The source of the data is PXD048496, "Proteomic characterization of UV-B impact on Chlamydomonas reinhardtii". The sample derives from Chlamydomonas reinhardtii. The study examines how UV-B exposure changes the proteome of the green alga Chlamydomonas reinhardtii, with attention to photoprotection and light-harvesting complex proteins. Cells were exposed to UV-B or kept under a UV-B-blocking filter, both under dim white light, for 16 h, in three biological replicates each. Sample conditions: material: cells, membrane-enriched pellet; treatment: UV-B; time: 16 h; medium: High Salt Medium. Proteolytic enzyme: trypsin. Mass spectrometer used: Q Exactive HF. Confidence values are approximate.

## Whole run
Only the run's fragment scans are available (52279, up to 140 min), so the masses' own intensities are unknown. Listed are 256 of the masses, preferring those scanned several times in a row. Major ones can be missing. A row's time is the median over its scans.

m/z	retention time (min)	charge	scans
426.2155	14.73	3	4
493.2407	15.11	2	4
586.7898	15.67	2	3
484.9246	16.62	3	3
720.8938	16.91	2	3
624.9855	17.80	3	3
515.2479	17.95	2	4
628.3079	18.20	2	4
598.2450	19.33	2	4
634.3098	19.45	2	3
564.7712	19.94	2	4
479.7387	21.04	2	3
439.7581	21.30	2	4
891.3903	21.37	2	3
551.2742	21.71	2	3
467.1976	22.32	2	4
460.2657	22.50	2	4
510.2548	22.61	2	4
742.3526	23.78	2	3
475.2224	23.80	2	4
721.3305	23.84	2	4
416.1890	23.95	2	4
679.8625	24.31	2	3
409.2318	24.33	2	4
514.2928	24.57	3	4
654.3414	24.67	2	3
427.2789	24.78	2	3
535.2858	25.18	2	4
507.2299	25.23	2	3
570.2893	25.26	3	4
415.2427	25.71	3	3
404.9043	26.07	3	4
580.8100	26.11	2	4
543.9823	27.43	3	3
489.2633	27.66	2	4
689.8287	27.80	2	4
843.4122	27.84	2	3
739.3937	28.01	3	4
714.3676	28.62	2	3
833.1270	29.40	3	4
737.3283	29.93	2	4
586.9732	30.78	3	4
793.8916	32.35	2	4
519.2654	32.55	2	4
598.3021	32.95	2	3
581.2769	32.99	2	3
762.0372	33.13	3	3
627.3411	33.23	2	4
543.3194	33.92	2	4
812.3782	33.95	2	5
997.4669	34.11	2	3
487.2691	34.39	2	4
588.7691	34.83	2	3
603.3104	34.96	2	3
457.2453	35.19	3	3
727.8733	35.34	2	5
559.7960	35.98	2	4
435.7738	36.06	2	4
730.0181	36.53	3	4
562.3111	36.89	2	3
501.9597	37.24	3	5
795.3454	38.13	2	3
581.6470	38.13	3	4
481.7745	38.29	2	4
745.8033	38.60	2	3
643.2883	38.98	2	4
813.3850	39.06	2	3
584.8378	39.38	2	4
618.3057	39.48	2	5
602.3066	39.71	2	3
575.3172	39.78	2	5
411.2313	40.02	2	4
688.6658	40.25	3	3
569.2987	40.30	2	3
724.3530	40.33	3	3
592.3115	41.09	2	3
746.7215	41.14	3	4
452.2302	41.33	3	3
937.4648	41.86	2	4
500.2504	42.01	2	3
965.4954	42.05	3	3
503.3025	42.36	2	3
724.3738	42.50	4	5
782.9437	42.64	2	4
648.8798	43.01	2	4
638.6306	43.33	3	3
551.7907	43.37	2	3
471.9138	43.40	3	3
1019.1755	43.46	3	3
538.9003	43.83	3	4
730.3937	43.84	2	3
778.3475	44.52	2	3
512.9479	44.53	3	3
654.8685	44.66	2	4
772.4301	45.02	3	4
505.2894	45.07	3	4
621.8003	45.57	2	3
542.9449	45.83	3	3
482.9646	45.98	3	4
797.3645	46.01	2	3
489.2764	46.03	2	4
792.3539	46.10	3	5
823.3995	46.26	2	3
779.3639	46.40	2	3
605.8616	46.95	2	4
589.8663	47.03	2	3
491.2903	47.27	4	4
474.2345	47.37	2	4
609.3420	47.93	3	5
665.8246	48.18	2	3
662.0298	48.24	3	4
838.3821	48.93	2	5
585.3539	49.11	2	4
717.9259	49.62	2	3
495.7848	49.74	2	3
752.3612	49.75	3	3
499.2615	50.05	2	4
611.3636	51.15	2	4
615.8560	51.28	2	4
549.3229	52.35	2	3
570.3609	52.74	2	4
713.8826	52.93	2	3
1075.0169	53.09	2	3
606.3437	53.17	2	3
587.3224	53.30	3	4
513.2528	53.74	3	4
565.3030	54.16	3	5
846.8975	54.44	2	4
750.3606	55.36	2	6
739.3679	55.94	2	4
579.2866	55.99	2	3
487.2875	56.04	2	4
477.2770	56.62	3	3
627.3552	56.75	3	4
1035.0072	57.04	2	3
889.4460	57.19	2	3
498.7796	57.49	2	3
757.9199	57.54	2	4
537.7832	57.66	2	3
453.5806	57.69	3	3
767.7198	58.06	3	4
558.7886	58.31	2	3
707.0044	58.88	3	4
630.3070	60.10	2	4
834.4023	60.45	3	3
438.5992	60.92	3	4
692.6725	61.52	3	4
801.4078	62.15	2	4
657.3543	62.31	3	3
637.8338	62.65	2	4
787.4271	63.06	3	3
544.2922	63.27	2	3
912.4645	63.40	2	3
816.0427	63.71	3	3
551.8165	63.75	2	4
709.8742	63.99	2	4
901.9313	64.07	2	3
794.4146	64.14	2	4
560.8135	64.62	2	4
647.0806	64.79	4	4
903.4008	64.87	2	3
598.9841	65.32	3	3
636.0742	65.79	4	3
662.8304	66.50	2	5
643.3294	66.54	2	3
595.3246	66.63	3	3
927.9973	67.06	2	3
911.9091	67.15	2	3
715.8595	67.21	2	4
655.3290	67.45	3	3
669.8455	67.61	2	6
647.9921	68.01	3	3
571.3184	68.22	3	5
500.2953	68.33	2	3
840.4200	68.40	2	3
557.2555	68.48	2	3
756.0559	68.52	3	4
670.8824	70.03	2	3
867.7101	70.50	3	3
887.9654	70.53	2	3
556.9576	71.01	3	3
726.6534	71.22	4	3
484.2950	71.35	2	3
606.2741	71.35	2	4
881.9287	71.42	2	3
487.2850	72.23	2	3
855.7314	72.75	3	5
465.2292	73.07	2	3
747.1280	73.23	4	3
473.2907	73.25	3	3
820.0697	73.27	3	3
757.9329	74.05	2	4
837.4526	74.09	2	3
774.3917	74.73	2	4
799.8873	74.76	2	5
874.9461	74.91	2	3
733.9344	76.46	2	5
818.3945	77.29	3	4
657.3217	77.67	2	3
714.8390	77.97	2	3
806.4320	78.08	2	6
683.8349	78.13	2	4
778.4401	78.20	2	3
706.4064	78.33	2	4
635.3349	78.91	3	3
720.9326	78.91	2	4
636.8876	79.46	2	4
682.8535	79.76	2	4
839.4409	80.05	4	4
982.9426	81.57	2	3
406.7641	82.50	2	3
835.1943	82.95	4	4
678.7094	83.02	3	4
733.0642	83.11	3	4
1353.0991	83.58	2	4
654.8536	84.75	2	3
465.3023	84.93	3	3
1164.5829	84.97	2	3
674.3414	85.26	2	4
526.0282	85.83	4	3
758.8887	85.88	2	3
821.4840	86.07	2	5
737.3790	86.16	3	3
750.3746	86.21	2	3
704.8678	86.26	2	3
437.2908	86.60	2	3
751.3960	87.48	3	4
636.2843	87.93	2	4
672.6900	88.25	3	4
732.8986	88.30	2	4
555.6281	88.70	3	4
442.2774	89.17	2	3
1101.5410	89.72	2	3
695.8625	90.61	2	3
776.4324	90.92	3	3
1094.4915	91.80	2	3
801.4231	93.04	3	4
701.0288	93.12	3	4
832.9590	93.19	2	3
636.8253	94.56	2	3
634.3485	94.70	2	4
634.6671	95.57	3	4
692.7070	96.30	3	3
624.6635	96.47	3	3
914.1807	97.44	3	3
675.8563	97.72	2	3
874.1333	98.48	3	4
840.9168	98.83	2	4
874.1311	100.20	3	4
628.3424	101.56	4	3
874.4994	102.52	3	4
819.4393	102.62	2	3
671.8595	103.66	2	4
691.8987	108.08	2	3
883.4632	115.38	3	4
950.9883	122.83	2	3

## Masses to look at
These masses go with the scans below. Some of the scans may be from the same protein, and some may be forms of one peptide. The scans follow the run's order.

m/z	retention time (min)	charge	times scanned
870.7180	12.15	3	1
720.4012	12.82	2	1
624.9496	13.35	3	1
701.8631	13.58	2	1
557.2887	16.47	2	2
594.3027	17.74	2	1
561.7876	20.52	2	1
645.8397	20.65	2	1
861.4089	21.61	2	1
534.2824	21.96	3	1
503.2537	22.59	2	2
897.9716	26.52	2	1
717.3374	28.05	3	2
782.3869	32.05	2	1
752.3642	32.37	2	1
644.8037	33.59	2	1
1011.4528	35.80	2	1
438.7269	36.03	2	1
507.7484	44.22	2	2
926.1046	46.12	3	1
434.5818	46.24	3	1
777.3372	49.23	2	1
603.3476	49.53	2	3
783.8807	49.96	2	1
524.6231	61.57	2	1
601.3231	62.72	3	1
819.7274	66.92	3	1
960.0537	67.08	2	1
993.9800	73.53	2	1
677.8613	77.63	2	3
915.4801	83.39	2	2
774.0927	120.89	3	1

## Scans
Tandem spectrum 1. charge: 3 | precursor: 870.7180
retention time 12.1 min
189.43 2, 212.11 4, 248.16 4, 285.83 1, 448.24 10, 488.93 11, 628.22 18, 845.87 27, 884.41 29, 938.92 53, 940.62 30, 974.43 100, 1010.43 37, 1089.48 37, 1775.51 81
Best hit: ASTSSGTAAGEEEQAEEGGRGAEEATK [60%]; something unlisted [40%]
Protein: UTP1m (UTP1m, D5LB17), if the peptide is right
Matched peaks: y2 at 248.16, y4 at 448.24, y18²⁺ at 938.92, y19²⁺ at 974.43

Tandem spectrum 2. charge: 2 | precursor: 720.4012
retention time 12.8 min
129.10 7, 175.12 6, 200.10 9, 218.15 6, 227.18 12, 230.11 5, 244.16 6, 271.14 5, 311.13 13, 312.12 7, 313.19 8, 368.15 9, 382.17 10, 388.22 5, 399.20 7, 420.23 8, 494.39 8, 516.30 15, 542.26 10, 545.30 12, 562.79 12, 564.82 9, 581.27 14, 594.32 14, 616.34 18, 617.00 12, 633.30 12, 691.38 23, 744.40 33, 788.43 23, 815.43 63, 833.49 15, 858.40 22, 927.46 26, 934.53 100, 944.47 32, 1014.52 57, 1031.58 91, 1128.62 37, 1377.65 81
Best hit: ILAQAQAQAQAQAK [99%]
Protein: CW-type domain-containing protein (CHLRE_10g426335v5, A0A2K3D9J4)
Matched peaks: y2 at 218.15, y5 at 545.30, y6 at 616.34, y7 at 744.40, y8 at 815.43, y10 at 1014.52, b2 at 227.18, y1-H2O at 129.10, int. AQA at 271.14, int. LAQ at 313.19, int. AQAQ at 399.20

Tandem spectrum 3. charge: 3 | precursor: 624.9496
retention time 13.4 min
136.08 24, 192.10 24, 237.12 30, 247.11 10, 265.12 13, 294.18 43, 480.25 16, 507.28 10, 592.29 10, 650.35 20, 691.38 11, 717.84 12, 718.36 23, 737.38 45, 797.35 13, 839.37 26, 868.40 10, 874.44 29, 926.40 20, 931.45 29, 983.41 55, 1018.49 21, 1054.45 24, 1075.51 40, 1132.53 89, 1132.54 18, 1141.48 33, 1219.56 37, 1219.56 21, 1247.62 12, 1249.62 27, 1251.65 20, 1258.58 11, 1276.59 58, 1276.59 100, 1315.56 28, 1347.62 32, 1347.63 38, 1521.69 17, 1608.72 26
Best hit: YTSSSAGSGGSGHSGIADFK [99%]
Protein: Uncharacterized protein (CHLRE_02g142206v5, A0A2K3E4D4)
Matched peaks: y2 at 294.18, y4 at 480.25, y6 at 650.35, y7 at 737.38, y8 at 874.44, y9 at 931.45, y10 at 1018.49, y11 at 1075.51, y12 at 1132.54, y13 at 1219.56, y14 at 1276.59, y15 at 1347.63, y16²⁺ at 717.84, y17 at 1521.69, y18 at 1608.72, b2 at 265.12, y14-H2O at 1258.58, b2-H2O at 247.11, a2 at 237.12, Y immonium at 136.08

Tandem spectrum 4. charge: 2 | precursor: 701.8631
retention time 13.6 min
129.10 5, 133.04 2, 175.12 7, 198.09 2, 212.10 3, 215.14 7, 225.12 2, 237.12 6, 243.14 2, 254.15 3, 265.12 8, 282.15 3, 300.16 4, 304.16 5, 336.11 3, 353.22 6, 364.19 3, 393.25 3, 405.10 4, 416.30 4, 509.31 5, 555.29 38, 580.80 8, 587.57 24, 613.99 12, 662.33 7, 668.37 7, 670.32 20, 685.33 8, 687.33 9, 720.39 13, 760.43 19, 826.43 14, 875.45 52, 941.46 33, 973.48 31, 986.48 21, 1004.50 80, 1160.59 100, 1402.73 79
Best hit: ELGVEDSEQLRK [99%]
Protein: EF-hand domain-containing protein (CHLRE_01g016300v5, A0A2K3E5V6)
Matched peaks: y3 at 416.30, y6 at 760.43, y7 at 875.45, y8 at 1004.50, y10 at 1160.59, y10²⁺ at 580.80, b2 at 243.14, b3 at 300.16, y1-H2O at 129.10, y8-H2O at 986.48, b2-H2O at 225.12, b3-H2O at 282.15, a2 at 215.14

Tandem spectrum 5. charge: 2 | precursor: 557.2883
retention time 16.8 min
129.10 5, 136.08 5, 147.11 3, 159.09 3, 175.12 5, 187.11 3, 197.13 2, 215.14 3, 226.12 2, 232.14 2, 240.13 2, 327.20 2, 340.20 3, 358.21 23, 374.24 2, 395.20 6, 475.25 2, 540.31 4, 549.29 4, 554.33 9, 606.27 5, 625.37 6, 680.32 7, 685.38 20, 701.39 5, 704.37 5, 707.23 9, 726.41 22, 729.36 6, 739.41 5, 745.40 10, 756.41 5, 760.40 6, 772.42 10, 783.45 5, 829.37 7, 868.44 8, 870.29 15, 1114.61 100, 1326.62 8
Best hit: GGSWTAPVPNK [99%]
Protein: eIF-4F 25 kDa subunit (CHLRE_03g199900v5, A8IXR5)
Matched peaks: y1 at 147.11, y3 at 358.21, y5 at 554.33, y6 at 625.37, y7 at 726.41, y1-H2O at 129.10, y3-H2O at 340.20, W immonium at 159.09

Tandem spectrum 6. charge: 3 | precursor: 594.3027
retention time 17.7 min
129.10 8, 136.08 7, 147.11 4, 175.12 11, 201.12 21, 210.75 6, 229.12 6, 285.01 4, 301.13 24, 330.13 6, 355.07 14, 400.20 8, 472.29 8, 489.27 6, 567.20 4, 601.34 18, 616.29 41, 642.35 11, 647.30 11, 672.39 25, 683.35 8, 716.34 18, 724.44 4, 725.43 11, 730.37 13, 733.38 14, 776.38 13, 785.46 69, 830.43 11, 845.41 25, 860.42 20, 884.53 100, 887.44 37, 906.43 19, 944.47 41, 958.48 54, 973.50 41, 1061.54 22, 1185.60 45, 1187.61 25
Best hit: no confident match

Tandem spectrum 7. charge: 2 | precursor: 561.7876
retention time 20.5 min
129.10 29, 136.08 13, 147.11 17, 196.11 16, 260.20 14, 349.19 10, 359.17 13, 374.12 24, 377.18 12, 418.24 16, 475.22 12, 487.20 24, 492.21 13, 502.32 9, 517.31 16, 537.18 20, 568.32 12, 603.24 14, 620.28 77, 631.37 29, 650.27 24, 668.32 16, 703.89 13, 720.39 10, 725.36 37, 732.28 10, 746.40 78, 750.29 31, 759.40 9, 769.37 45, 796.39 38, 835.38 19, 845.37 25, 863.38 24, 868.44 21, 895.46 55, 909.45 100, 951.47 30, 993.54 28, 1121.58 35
Best hit: no confident match

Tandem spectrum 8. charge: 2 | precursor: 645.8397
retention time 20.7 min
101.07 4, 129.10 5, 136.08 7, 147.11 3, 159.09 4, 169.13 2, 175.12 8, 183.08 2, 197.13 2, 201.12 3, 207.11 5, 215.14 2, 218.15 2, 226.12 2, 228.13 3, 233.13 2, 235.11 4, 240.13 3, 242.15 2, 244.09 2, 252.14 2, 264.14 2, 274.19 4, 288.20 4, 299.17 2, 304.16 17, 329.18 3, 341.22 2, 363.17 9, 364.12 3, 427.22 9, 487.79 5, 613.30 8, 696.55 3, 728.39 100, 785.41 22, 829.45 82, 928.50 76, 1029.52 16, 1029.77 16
Best hit: YAQVTPVIDER [99%]
Protein: formate C-acetyltransferase (CHLRE_01g044800v5, A0A2K3E7P1)
Matched peaks: y1 at 175.12, y2 at 304.16, y6 at 728.39, y7 at 829.45, y8 at 928.50, b2 at 235.11, b3 at 363.17, a2 at 207.11, int. PV-CO at 169.13, int. PV at 197.13, int. VT at 201.12, int. QV at 228.13, int. AQV at 299.17, int. QVT at 329.18, Q immonium at 101.07, Y immonium at 136.08

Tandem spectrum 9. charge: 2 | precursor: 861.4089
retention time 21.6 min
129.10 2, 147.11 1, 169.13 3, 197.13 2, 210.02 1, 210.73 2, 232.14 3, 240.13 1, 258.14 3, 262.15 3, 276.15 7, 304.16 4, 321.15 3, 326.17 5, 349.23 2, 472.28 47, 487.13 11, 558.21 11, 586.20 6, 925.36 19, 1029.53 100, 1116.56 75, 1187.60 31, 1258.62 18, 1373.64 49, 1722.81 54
Best hit: GAGYDAASPSALQAAESR [90%]
Protein: CRM domain-containing protein (CHLRE_14g630301v5, A0A2K3CYN2)
Matched peaks: y2 at 262.15, y10 at 1029.53, y11 at 1116.56, y12 at 1187.60, y13 at 1258.62, y14 at 1373.64

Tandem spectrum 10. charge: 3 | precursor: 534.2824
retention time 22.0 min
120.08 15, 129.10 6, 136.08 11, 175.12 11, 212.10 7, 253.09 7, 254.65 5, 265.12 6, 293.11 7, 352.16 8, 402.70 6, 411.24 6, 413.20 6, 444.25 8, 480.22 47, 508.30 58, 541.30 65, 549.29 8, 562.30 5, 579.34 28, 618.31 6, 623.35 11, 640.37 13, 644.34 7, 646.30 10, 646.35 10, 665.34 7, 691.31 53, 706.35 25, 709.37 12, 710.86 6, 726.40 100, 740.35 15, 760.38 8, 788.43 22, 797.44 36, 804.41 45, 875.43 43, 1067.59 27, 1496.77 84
Best hit: DHVQPNLAFAPVHR [99%]
Protein: Mitochondrial NADH:ubiquinone oxidoreductase 32 kDa subunit (Gclp1, Q6S7R7)
Matched peaks: y1 at 175.12, y3 at 411.24, y4 at 508.30, y4²⁺ at 254.65, y5 at 579.34, y6 at 726.40, y7 at 797.44, b2 at 253.09, b3 at 352.16, b4 at 480.22, b6 at 691.31, b7 at 804.41, b7²⁺ at 402.70, b8 at 875.43, y5-NH3 at 562.30, y6-NH3 at 709.37, int. PN at 212.10, F immonium at 120.08

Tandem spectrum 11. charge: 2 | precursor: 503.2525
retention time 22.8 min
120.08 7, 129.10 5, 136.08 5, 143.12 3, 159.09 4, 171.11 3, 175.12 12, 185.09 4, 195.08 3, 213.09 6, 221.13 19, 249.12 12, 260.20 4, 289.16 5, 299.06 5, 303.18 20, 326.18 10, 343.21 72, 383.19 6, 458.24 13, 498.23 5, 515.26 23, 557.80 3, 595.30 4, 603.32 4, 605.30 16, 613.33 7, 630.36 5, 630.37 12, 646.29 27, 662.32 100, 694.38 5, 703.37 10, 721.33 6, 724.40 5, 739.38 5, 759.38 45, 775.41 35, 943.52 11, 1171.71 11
Best hit: ETLGFDPAR [99%]
Protein: EF-hand domain-containing protein (CHLRE_01g016300v5, A0A2K3E5V6)
Matched peaks: y1 at 175.12, y3 at 343.21, y4 at 458.24, y5 at 605.30, y6 at 662.32, y7 at 775.41, y3-NH3 at 326.18, b2-H2O at 213.09, b4-H2O at 383.19, int. LG-CO at 143.12, int. LG at 171.11, F immonium at 120.08

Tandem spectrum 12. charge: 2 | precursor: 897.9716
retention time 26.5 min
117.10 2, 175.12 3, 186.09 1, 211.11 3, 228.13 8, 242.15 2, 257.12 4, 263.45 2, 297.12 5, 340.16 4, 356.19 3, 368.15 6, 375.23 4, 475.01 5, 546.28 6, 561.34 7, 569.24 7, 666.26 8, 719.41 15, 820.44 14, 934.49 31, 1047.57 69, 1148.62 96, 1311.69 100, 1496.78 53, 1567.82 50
Best hit: VQAGGAYTLNTASSVTVR [99%]
Protein: Uncharacterized protein (CHLRE_06g257150v5, A8HY08)
Matched peaks: y1 at 175.12, y3 at 375.23, y5 at 561.34, y7 at 719.41, y8 at 820.44, y9 at 934.49, y10 at 1047.57, y11 at 1148.62, y12 at 1311.69, y15 at 1496.78, y16 at 1567.82, b2 at 228.13, b4 at 356.19, b2-NH3 at 211.11, int. AGG at 186.09, int. QAG at 257.12

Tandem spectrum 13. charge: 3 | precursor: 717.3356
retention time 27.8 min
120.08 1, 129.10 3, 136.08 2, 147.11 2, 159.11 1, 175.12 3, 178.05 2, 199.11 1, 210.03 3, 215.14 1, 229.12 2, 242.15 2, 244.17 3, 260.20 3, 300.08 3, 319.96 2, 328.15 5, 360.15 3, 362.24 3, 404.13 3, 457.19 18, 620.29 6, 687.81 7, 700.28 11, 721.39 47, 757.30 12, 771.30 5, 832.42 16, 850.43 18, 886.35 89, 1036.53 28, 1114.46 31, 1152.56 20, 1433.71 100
Best hit: [Acetyl]-ADGREEGEIDSVEPDFSKK [90%]
Protein: eIF-4F 25 kDa subunit (CHLRE_03g199900v5, A8IXR5)
Matched peaks: y1 at 147.11, y3 at 362.24, y6 at 721.39, y7 at 850.43, y9 at 1036.53, b6 at 700.28, b7 at 757.30, b8 at 886.35, b10 at 1114.46, y1-H2O at 129.10, y7-H2O at 832.42, int. ID at 229.12, F immonium at 120.08

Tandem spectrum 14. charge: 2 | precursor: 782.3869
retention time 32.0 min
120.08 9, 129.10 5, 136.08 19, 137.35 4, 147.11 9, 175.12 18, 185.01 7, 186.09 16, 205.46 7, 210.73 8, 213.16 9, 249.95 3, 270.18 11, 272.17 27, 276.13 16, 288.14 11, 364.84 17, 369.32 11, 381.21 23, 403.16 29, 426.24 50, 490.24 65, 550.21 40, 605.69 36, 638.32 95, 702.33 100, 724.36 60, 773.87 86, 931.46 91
Best hit: IVGAFQM[Oxidation]VPDPM[Oxidation]AR [65%]; something unlisted [35%]
Protein: Fe-S metabolism associated domain-containing protein (CHLRE_06g309717v5, A0A2K3DRL8), if the peptide is right
Matched peaks: y1 at 175.12, y4 at 490.24, y6 at 702.33, b2 at 213.16, b3 at 270.18, y4-CH4SO at 426.24, precursor-NH3²⁺ at 773.87, int. GAF at 276.13, F immonium at 120.08

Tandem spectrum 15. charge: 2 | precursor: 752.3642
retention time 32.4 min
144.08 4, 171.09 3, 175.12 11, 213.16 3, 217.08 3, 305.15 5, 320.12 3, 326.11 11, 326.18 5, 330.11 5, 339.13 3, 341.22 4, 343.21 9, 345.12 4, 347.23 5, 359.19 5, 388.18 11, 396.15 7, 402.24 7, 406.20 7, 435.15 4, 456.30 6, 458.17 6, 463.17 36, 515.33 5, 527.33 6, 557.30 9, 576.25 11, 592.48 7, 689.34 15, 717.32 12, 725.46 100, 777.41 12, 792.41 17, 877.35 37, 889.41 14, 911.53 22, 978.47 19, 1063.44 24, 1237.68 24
Best hit: LVQVWC[Carbamidomethyl]C[Carbamidomethyl]PTPDK picked at isotope +1 [99%]
Protein: UTP1m (UTP1m, D5LB17)
Matched peaks: y3 at 359.19, y5 at 557.30, y6 at 717.32, y7 at 877.35, y8 at 1063.44, b2 at 213.16, b3 at 341.22

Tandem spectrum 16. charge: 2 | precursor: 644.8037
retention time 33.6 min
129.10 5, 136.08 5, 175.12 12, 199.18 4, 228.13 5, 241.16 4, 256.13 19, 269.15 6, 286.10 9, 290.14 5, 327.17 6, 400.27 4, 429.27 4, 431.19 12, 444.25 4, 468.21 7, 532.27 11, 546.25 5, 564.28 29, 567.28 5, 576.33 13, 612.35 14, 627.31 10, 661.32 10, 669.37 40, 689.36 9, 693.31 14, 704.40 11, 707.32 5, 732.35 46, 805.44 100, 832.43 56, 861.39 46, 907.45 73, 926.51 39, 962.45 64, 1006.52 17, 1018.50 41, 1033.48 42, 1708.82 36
Best hit: [Formyl]-VGAATEAELEDR [85%]; something unlisted [15%]
Protein: RuBisCO large subunit-binding protein subunit alpha, chloroplastic (Q42694)
Matched peaks: y1 at 175.12, y2 at 290.14, y4 at 532.27, y5 at 661.32, y6 at 732.35, y7 at 861.39, y8 at 962.45, y9 at 1033.48, b3 at 256.13, b4 at 327.17, a3 at 228.13

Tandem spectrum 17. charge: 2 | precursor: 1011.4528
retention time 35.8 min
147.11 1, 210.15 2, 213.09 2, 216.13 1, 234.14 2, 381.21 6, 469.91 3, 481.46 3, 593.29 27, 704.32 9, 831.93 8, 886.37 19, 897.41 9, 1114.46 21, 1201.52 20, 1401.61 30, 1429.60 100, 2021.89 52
Relative to scan 13, this peptide measures about 128.09 Da lighter. The peaks in common include scan 13's b10 and y1. Moved by the same mass: scan 13's y3 to 234.14 (y2 here), y6 to 593.29 (y5 here).
Best hit: [Acetyl]-ADGREEGEIDSVEPDFSK [90%]
Protein: eIF-4F 25 kDa subunit (CHLRE_03g199900v5, A8IXR5)
Matched peaks: y1 at 147.11, y2 at 234.14, y3 at 381.21, y5 at 593.29, y16²⁺ at 897.41, b10 at 1114.46, b13 at 1429.60, y2-H2O at 216.13, y6-H2O at 704.32, a13 at 1401.61, precursor at 2021.89, int. PD at 213.09

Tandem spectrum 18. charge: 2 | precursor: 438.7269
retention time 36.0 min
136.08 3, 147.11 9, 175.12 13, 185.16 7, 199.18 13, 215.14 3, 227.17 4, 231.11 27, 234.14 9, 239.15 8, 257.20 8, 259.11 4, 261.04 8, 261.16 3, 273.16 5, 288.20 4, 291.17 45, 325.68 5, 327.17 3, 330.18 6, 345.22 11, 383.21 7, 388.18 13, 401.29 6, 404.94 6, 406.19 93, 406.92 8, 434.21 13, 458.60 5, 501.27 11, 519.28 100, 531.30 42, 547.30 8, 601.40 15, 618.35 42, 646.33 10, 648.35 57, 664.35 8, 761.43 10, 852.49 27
Best hit: [Gln->pyro-Glu]-QFVIDGSK [99%]
Protein: Peptidase M24 domain-containing protein (CHLRE_13g604650v5, A8JAW4)
Matched peaks: y1 at 147.11, y2 at 234.14, y3 at 291.17, y4 at 406.19, y5 at 519.28, y6 at 618.35, y7²⁺ at 383.21, b2 at 259.11, y3-H2O at 273.16, y4-H2O at 388.18, y5-H2O at 501.27, a2 at 231.11, a3 at 330.18

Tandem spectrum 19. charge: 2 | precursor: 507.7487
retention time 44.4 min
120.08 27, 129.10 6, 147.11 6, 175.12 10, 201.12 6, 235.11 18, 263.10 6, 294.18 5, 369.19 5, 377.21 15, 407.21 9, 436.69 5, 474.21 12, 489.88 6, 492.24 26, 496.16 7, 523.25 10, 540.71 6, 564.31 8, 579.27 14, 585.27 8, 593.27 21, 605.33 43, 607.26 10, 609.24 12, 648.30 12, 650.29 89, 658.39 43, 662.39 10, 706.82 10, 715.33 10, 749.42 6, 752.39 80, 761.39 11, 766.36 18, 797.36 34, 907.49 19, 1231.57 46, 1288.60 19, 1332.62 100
Best hit: DFFLDTTR [99%]
Protein: Uncharacterized protein (CHLRE_02g142206v5, A0A2K3E4D4)
Matched peaks: y1 at 175.12, y3 at 377.21, y4 at 492.24, y5 at 605.33, y6 at 752.39, b2 at 263.10, b4 at 523.25, a2 at 235.11, F immonium at 120.08

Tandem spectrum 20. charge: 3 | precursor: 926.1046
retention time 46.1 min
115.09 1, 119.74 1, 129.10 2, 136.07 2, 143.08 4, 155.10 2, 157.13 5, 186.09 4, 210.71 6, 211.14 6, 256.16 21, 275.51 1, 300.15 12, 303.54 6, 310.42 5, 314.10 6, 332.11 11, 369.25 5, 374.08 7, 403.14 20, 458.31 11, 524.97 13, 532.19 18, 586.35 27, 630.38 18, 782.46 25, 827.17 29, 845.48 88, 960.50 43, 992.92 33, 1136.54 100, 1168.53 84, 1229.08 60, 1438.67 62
Best hit: AALADPSNSVHQM[Oxidation]WEYDSQTALVAR [90%]
Protein: Mitochondrial NADH:ubiquinone oxidoreductase 32 kDa subunit (Gclp1, Q6S7R7)
Matched peaks: y4 at 458.31, y6 at 630.38, y8 at 845.48, y9 at 960.50, y12 at 1438.67, b2 at 143.08, b3 at 256.16, a2 at 115.09, int. LAD at 300.15, Y immonium at 136.07

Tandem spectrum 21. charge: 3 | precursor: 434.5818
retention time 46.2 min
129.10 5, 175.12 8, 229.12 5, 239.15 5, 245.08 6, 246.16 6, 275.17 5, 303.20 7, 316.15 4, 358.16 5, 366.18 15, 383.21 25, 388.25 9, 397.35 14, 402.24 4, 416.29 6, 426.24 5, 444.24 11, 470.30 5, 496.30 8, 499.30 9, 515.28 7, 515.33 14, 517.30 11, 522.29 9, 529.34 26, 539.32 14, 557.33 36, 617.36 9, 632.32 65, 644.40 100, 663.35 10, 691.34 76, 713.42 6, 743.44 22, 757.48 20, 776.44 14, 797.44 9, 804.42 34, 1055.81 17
Best hit: KLDSLLDELQK [99%]
Protein: EF-hand domain-containing protein (CHLRE_01g016300v5, A0A2K3E5V6)
Matched peaks: y2 at 275.17, y3 at 388.25, y4 at 517.30, y5 at 632.32, b4 at 444.24, b5 at 557.33, y1-H2O at 129.10, b4-H2O at 426.24, b5-H2O at 539.32, a5 at 529.34, int. LDS at 316.15, int. LDE at 358.16
Probable co-eluting peptide: YRELELIHAR/3 at m/z 433.91, with y1 at 175.12, y2 at 246.16, y3 at 383.21, y4 at 496.30, b5 at 691.34, b6 at 804.42

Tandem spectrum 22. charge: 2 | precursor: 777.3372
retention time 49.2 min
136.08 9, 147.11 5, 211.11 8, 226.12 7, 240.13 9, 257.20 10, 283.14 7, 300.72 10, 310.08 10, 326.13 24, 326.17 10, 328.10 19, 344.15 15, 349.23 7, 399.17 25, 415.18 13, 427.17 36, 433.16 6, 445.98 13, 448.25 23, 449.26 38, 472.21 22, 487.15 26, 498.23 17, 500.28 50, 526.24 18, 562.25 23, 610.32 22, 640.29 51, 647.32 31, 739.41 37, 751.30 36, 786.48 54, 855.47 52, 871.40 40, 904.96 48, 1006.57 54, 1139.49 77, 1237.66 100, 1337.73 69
Best hit: [Formyl]-VTDAGGAWQC[Carbamidomethyl]GFEK [40%]; something unlisted [60%]
Protein: Uncharacterized protein (CHLRE_02g142206v5, A0A2K3E4D4), if the peptide is right
Matched peaks: y1 at 147.11, y5 at 640.29, y10 at 1139.49, b3 at 344.15, b4 at 415.18, b5 at 472.21, y6-NH3 at 751.30, b2-H2O at 211.11, b3-H2O at 326.13

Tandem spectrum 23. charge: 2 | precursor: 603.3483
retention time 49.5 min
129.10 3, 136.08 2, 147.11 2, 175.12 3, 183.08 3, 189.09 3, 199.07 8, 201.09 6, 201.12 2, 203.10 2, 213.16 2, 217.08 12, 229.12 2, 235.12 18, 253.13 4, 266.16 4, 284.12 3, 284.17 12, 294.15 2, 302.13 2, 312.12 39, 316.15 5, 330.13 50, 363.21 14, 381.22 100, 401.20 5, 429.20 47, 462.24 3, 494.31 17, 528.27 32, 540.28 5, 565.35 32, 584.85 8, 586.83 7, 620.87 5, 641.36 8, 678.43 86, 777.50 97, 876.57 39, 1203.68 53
Best hit: [Acetyl]-ASEVVLALPHK [99%]
Protein: NADH dehydrogenase [ubiquinone] 1 beta subcomplex subunit 9 (CHLRE_11g467668v5, Q6UKY8)
Matched peaks: y1 at 147.11, y2 at 284.17, y3 at 381.22, y4 at 494.31, y5 at 565.35, y6 at 678.43, y7 at 777.50, y8 at 876.57, b2 at 201.09, b3 at 330.13, b4 at 429.20, b5 at 528.27, b6 at 641.36, y1-H2O at 129.10, y2-H2O at 266.16, y3-H2O at 363.21, b2-H2O at 183.08, b3-H2O at 312.12, a3 at 302.13, a4 at 401.20, int. SE-CO at 189.09, int. SE-H2O at 199.07, int. EV-CO at 201.12, int. VL at 213.16, int. SE at 217.08, int. EV at 229.12, int. PH at 235.12, int. SEV at 316.15

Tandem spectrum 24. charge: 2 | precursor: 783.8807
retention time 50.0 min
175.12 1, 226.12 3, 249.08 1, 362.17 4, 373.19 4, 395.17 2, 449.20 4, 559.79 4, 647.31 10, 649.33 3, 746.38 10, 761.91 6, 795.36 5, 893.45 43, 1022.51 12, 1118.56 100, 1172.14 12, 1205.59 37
Best hit: [Formyl]-GYISPQFVTNQER [85%]; something unlisted [15%]
Protein: RuBisCO large subunit-binding protein subunit alpha, chloroplastic (Q42694)
Matched peaks: y1 at 175.12, y5 at 647.31, y6 at 746.38, y7 at 893.45, y9 at 1118.56, y9²⁺ at 559.79, y10 at 1205.59, b2 at 249.08, b3 at 362.17, b4 at 449.20, int. PQ at 226.12, int. PQF at 373.19

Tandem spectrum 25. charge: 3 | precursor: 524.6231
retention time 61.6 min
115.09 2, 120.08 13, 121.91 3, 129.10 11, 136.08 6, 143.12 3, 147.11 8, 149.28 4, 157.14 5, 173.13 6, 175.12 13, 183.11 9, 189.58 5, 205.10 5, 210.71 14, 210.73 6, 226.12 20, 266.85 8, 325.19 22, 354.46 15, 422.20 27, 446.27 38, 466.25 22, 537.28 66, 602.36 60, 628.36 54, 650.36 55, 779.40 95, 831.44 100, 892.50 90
Best hit: FGVPQVINDGVSIAR [90%]
Protein: a variant or close relative of RuBisCO large subunit-binding protein subunit alpha, chloroplastic (Q42694)
Matched peaks: y1 at 175.12, y4 at 446.27, y6 at 602.36, y8 at 831.44, b2 at 205.10, int. VPQ at 325.19, F immonium at 120.08

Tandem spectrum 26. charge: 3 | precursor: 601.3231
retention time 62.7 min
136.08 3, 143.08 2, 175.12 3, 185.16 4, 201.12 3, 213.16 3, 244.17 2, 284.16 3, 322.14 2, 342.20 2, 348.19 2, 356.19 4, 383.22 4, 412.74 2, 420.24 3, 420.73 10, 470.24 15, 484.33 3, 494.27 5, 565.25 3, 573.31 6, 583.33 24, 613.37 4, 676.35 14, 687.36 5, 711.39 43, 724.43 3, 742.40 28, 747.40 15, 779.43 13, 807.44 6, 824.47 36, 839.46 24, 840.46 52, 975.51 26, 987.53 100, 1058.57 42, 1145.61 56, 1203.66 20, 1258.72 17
Best hit: STLQNLSAYLQLSHAR [99%]
Protein: EF-hand domain-containing protein (CHLRE_01g016300v5, A0A2K3E5V6)
Matched peaks: y1 at 175.12, y3 at 383.22, y4 at 470.24, y5 at 583.33, y6 at 711.39, y6²⁺ at 356.19, y7 at 824.47, y7²⁺ at 412.74, y8 at 987.53, y8²⁺ at 494.27, y9 at 1058.57, y10 at 1145.61, y10²⁺ at 573.31, y14²⁺ at 807.44, b3-H2O at 284.16, int. LS at 201.12, int. SAY at 322.14, Y immonium at 136.08

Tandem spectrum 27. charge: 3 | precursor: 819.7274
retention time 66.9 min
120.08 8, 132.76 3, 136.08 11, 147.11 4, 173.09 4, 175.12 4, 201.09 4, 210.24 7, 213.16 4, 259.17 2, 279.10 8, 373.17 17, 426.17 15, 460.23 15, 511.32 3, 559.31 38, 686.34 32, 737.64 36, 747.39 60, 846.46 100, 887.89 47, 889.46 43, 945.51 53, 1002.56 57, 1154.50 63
Best hit: TAAELEADQSFYDAVVSTPSVEK [90%]
Protein: Chalcone-flavonone isomerase family protein (CHLRE_01g007600v5, A0A2K3E5A4)
Matched peaks: y1 at 147.11, y5 at 559.31, y7 at 747.39, y8 at 846.46, y9 at 945.51, b2 at 173.09, b4 at 373.17, b7 at 686.34, int. AE at 201.09, int. YD at 279.10, int. FYD at 426.17, F immonium at 120.08, Y immonium at 136.08

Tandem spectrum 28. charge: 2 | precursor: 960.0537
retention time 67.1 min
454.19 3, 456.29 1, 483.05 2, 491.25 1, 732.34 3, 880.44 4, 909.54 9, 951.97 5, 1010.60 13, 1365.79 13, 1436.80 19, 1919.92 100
Best hit: LAAAGVAGGQLPASSVLPALR [60%]; something unlisted [40%]
Protein: UTP1m (UTP1m, D5LB17), if the peptide is right
Matched peaks: y4 at 456.29, y10 at 1010.60, y14 at 1365.79, y15 at 1436.80

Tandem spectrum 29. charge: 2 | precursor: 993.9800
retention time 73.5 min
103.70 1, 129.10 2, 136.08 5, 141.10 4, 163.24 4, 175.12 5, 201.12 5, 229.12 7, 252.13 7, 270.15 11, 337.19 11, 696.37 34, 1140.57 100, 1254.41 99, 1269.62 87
Best hit: VEPATGYEFPAELC[Carbamidomethyl]YLK [90%]
Protein: Chalcone-flavonone isomerase family protein (CHLRE_01g007600v5, A0A2K3E5A4)
Matched peaks: y5 at 696.37, y9 at 1140.57, y10 at 1269.62, b2 at 229.12, y1-H2O at 129.10, a2 at 201.12, int. PAT-H2O at 252.13, int. PAT at 270.15, Y immonium at 136.08

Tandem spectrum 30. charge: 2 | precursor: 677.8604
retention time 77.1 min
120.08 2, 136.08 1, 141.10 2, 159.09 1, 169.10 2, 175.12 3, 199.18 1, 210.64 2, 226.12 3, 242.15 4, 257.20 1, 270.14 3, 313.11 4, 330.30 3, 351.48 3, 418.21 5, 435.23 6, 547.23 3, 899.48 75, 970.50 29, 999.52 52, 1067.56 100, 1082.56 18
Best hit: SSLPAGFLFPYR [90%]
Protein: Mitochondrial NADH:ubiquinone oxidoreductase 32 kDa subunit (Gclp1, Q6S7R7)
Matched peaks: y1 at 175.12, y3 at 435.23, y7 at 899.48, y9 at 1067.56, y3-NH3 at 418.21, b3-H2O at 270.14, int. PA-CO at 141.10, int. PA at 169.10, int. PAG at 226.12, F immonium at 120.08, Y immonium at 136.08

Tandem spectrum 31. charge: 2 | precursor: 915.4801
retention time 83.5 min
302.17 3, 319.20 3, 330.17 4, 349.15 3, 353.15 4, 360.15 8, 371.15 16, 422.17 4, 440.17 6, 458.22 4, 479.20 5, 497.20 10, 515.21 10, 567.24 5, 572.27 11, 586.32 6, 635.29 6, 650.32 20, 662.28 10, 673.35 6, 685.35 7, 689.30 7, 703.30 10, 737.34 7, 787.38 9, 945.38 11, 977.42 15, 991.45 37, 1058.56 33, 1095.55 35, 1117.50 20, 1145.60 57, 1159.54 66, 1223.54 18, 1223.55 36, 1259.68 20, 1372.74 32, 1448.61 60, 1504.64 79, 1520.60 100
Best hit: [Formyl]-STLQNLSAYLQLSHAR [20%]; ST[Formyl]LQNLSAYLQLSHAR [5%]; S[Formyl]TLQNLSAYLQLSHAR [5%]; something unlisted [70%]
The doubt is over which residue is modified.
Protein: EF-hand domain-containing protein (CHLRE_01g016300v5, A0A2K3E5V6), if the peptide is right
Matched peaks under the best match: y9 at 1058.56, y10 at 1145.60, y12 at 1372.74, b3 at 330.17, b4 at 458.22, b5 at 572.27, b6 at 685.35, a3 at 302.17

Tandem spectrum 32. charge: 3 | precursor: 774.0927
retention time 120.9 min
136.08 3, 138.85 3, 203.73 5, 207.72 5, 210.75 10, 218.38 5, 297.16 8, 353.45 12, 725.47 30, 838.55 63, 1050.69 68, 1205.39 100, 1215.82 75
Best hit: [Gln->pyro-Glu]-QNVSGPEGNAAVYVLLLQVPLR [60%]; something unlisted [40%]
Protein: Uncharacterized protein (CHLRE_02g142206v5, A0A2K3E4D4), if the peptide is right
Matched peaks: y6 at 725.47, y7 at 838.55, y9 at 1050.69, a3 at 297.16, Y immonium at 136.08

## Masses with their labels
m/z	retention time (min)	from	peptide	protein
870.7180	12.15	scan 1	ASTSSGTAAGEEEQAEEGGRGAEEATK (uncertain)	UTP1m, if the peptide is right
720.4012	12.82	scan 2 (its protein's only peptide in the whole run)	ILAQAQAQAQAQAK	CW-type domain-containing protein (A0A2K3D9J4) (rests on one peptide)
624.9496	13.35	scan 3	YTSSSAGSGGSGHSGIADFK	Uncharacterized protein (A0A2K3E4D4)
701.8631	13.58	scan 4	ELGVEDSEQLRK	EF-hand domain-containing protein (A0A2K3E5V6)
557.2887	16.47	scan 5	GGSWTAPVPNK	eIF-4F 25 kDa subunit (A8IXR5)
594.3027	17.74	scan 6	unassigned	-
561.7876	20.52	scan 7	unassigned	-
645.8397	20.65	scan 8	YAQVTPVIDER	formate C-acetyltransferase (A0A2K3E7P1)
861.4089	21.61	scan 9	GAGYDAASPSALQAAESR	CRM domain-containing protein (A0A2K3CYN2)
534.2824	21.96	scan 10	DHVQPNLAFAPVHR	Gclp1
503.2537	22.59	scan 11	ETLGFDPAR	EF-hand domain-containing protein (A0A2K3E5V6)
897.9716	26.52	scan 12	VQAGGAYTLNTASSVTVR	Uncharacterized protein (A8HY08)
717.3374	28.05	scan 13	[Acetyl]-ADGREEGEIDSVEPDFSKK	eIF-4F 25 kDa subunit (A8IXR5)
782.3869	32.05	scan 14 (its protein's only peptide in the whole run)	IVGAFQM[Oxidation]VPDPM[Oxidation]AR (uncertain)	Fe-S metabolism associated domain-containing protein (A0A2K3DRL8), if the peptide is right (rests on one peptide)
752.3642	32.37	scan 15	LVQVWC[Carbamidomethyl]C[Carbamidomethyl]PTPDK picked at isotope +1	UTP1m
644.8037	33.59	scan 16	[Formyl]-VGAATEAELEDR	RuBisCO large subunit-binding protein subunit alpha, chloroplastic (Q42694)
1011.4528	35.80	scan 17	[Acetyl]-ADGREEGEIDSVEPDFSK	eIF-4F 25 kDa subunit (A8IXR5)
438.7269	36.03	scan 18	[Gln->pyro-Glu]-QFVIDGSK	Peptidase M24 domain-containing protein (A8JAW4)
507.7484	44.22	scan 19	DFFLDTTR	Uncharacterized protein (A0A2K3E4D4)
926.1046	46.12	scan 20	AALADPSNSVHQM[Oxidation]WEYDSQTALVAR	Gclp1
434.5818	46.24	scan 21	KLDSLLDELQK	EF-hand domain-containing protein (A0A2K3E5V6)
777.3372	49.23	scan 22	[Formyl]-VTDAGGAWQC[Carbamidomethyl]GFEK (only a guess)	Uncharacterized protein (A0A2K3E4D4), if the peptide is right
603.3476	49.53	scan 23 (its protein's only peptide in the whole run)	[Acetyl]-ASEVVLALPHK	NADH dehydrogenase [ubiquinone] 1 beta subcomplex subunit 9 (Q6UKY8) (rests on one peptide)
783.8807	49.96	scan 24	[Formyl]-GYISPQFVTNQER	RuBisCO large subunit-binding protein subunit alpha, chloroplastic (Q42694)
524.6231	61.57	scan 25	FGVPQVINDGVSIAR	a variant or close relative of RuBisCO large subunit-binding protein subunit alpha, chloroplastic (Q42694)
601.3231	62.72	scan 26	STLQNLSAYLQLSHAR	EF-hand domain-containing protein (A0A2K3E5V6)
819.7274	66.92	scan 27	TAAELEADQSFYDAVVSTPSVEK	Chalcone-flavonone isomerase family protein (A0A2K3E5A4)
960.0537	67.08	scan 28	LAAAGVAGGQLPASSVLPALR (uncertain)	UTP1m, if the peptide is right
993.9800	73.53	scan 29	VEPATGYEFPAELC[Carbamidomethyl]YLK	Chalcone-flavonone isomerase family protein (A0A2K3E5A4)
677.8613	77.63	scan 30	SSLPAGFLFPYR	Gclp1
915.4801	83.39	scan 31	[Formyl]-STLQNLSAYLQLSHAR (only a guess)	EF-hand domain-containing protein (A0A2K3E5V6), if the peptide is right
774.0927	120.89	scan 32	[Gln->pyro-Glu]-QNVSGPEGNAAVYVLLLQVPLR (uncertain)	Uncharacterized protein (A0A2K3E4D4), if the peptide is right

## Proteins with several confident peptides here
- Scans 3 and 19: 2 peptides of Uncharacterized protein (CHLRE_02g142206v5, A0A2K3E4D4). These scans cover residues 85-104 and 289-296 of its 302 residues. Scans 22 and 32 may belong here too.
- Scans 4, 11, 21 and 26: 4 peptides of EF-hand domain-containing protein (CHLRE_01g016300v5, A0A2K3E5V6). These scans cover residues 49-59, 76-87 and 223-247 of its 328 residues. Scan 31 may belong here too.
- Scans 5, 13 and 17: 3 peptides of eIF-4F 25 kDa subunit (CHLRE_03g199900v5, A8IXR5). These scans cover residues 2-20 and 97-107 of its 202 residues.
- Scans 10, 20 and 30: 3 peptides of Mitochondrial NADH:ubiquinone oxidoreductase 32 kDa subunit (Gclp1, Q6S7R7). These scans cover residues 6-17, 59-72 and 285-309 of its 312 residues.
- Scans 16, 24 and 25: 3 peptides of RuBisCO large subunit-binding protein subunit alpha, chloroplastic (Q42694) or of its close relatives.
- Scans 27 and 29: 2 peptides of Chalcone-flavonone isomerase family protein (CHLRE_01g007600v5, A0A2K3E5A4). These scans cover residues 62-78 and 124-146 of its 260 residues.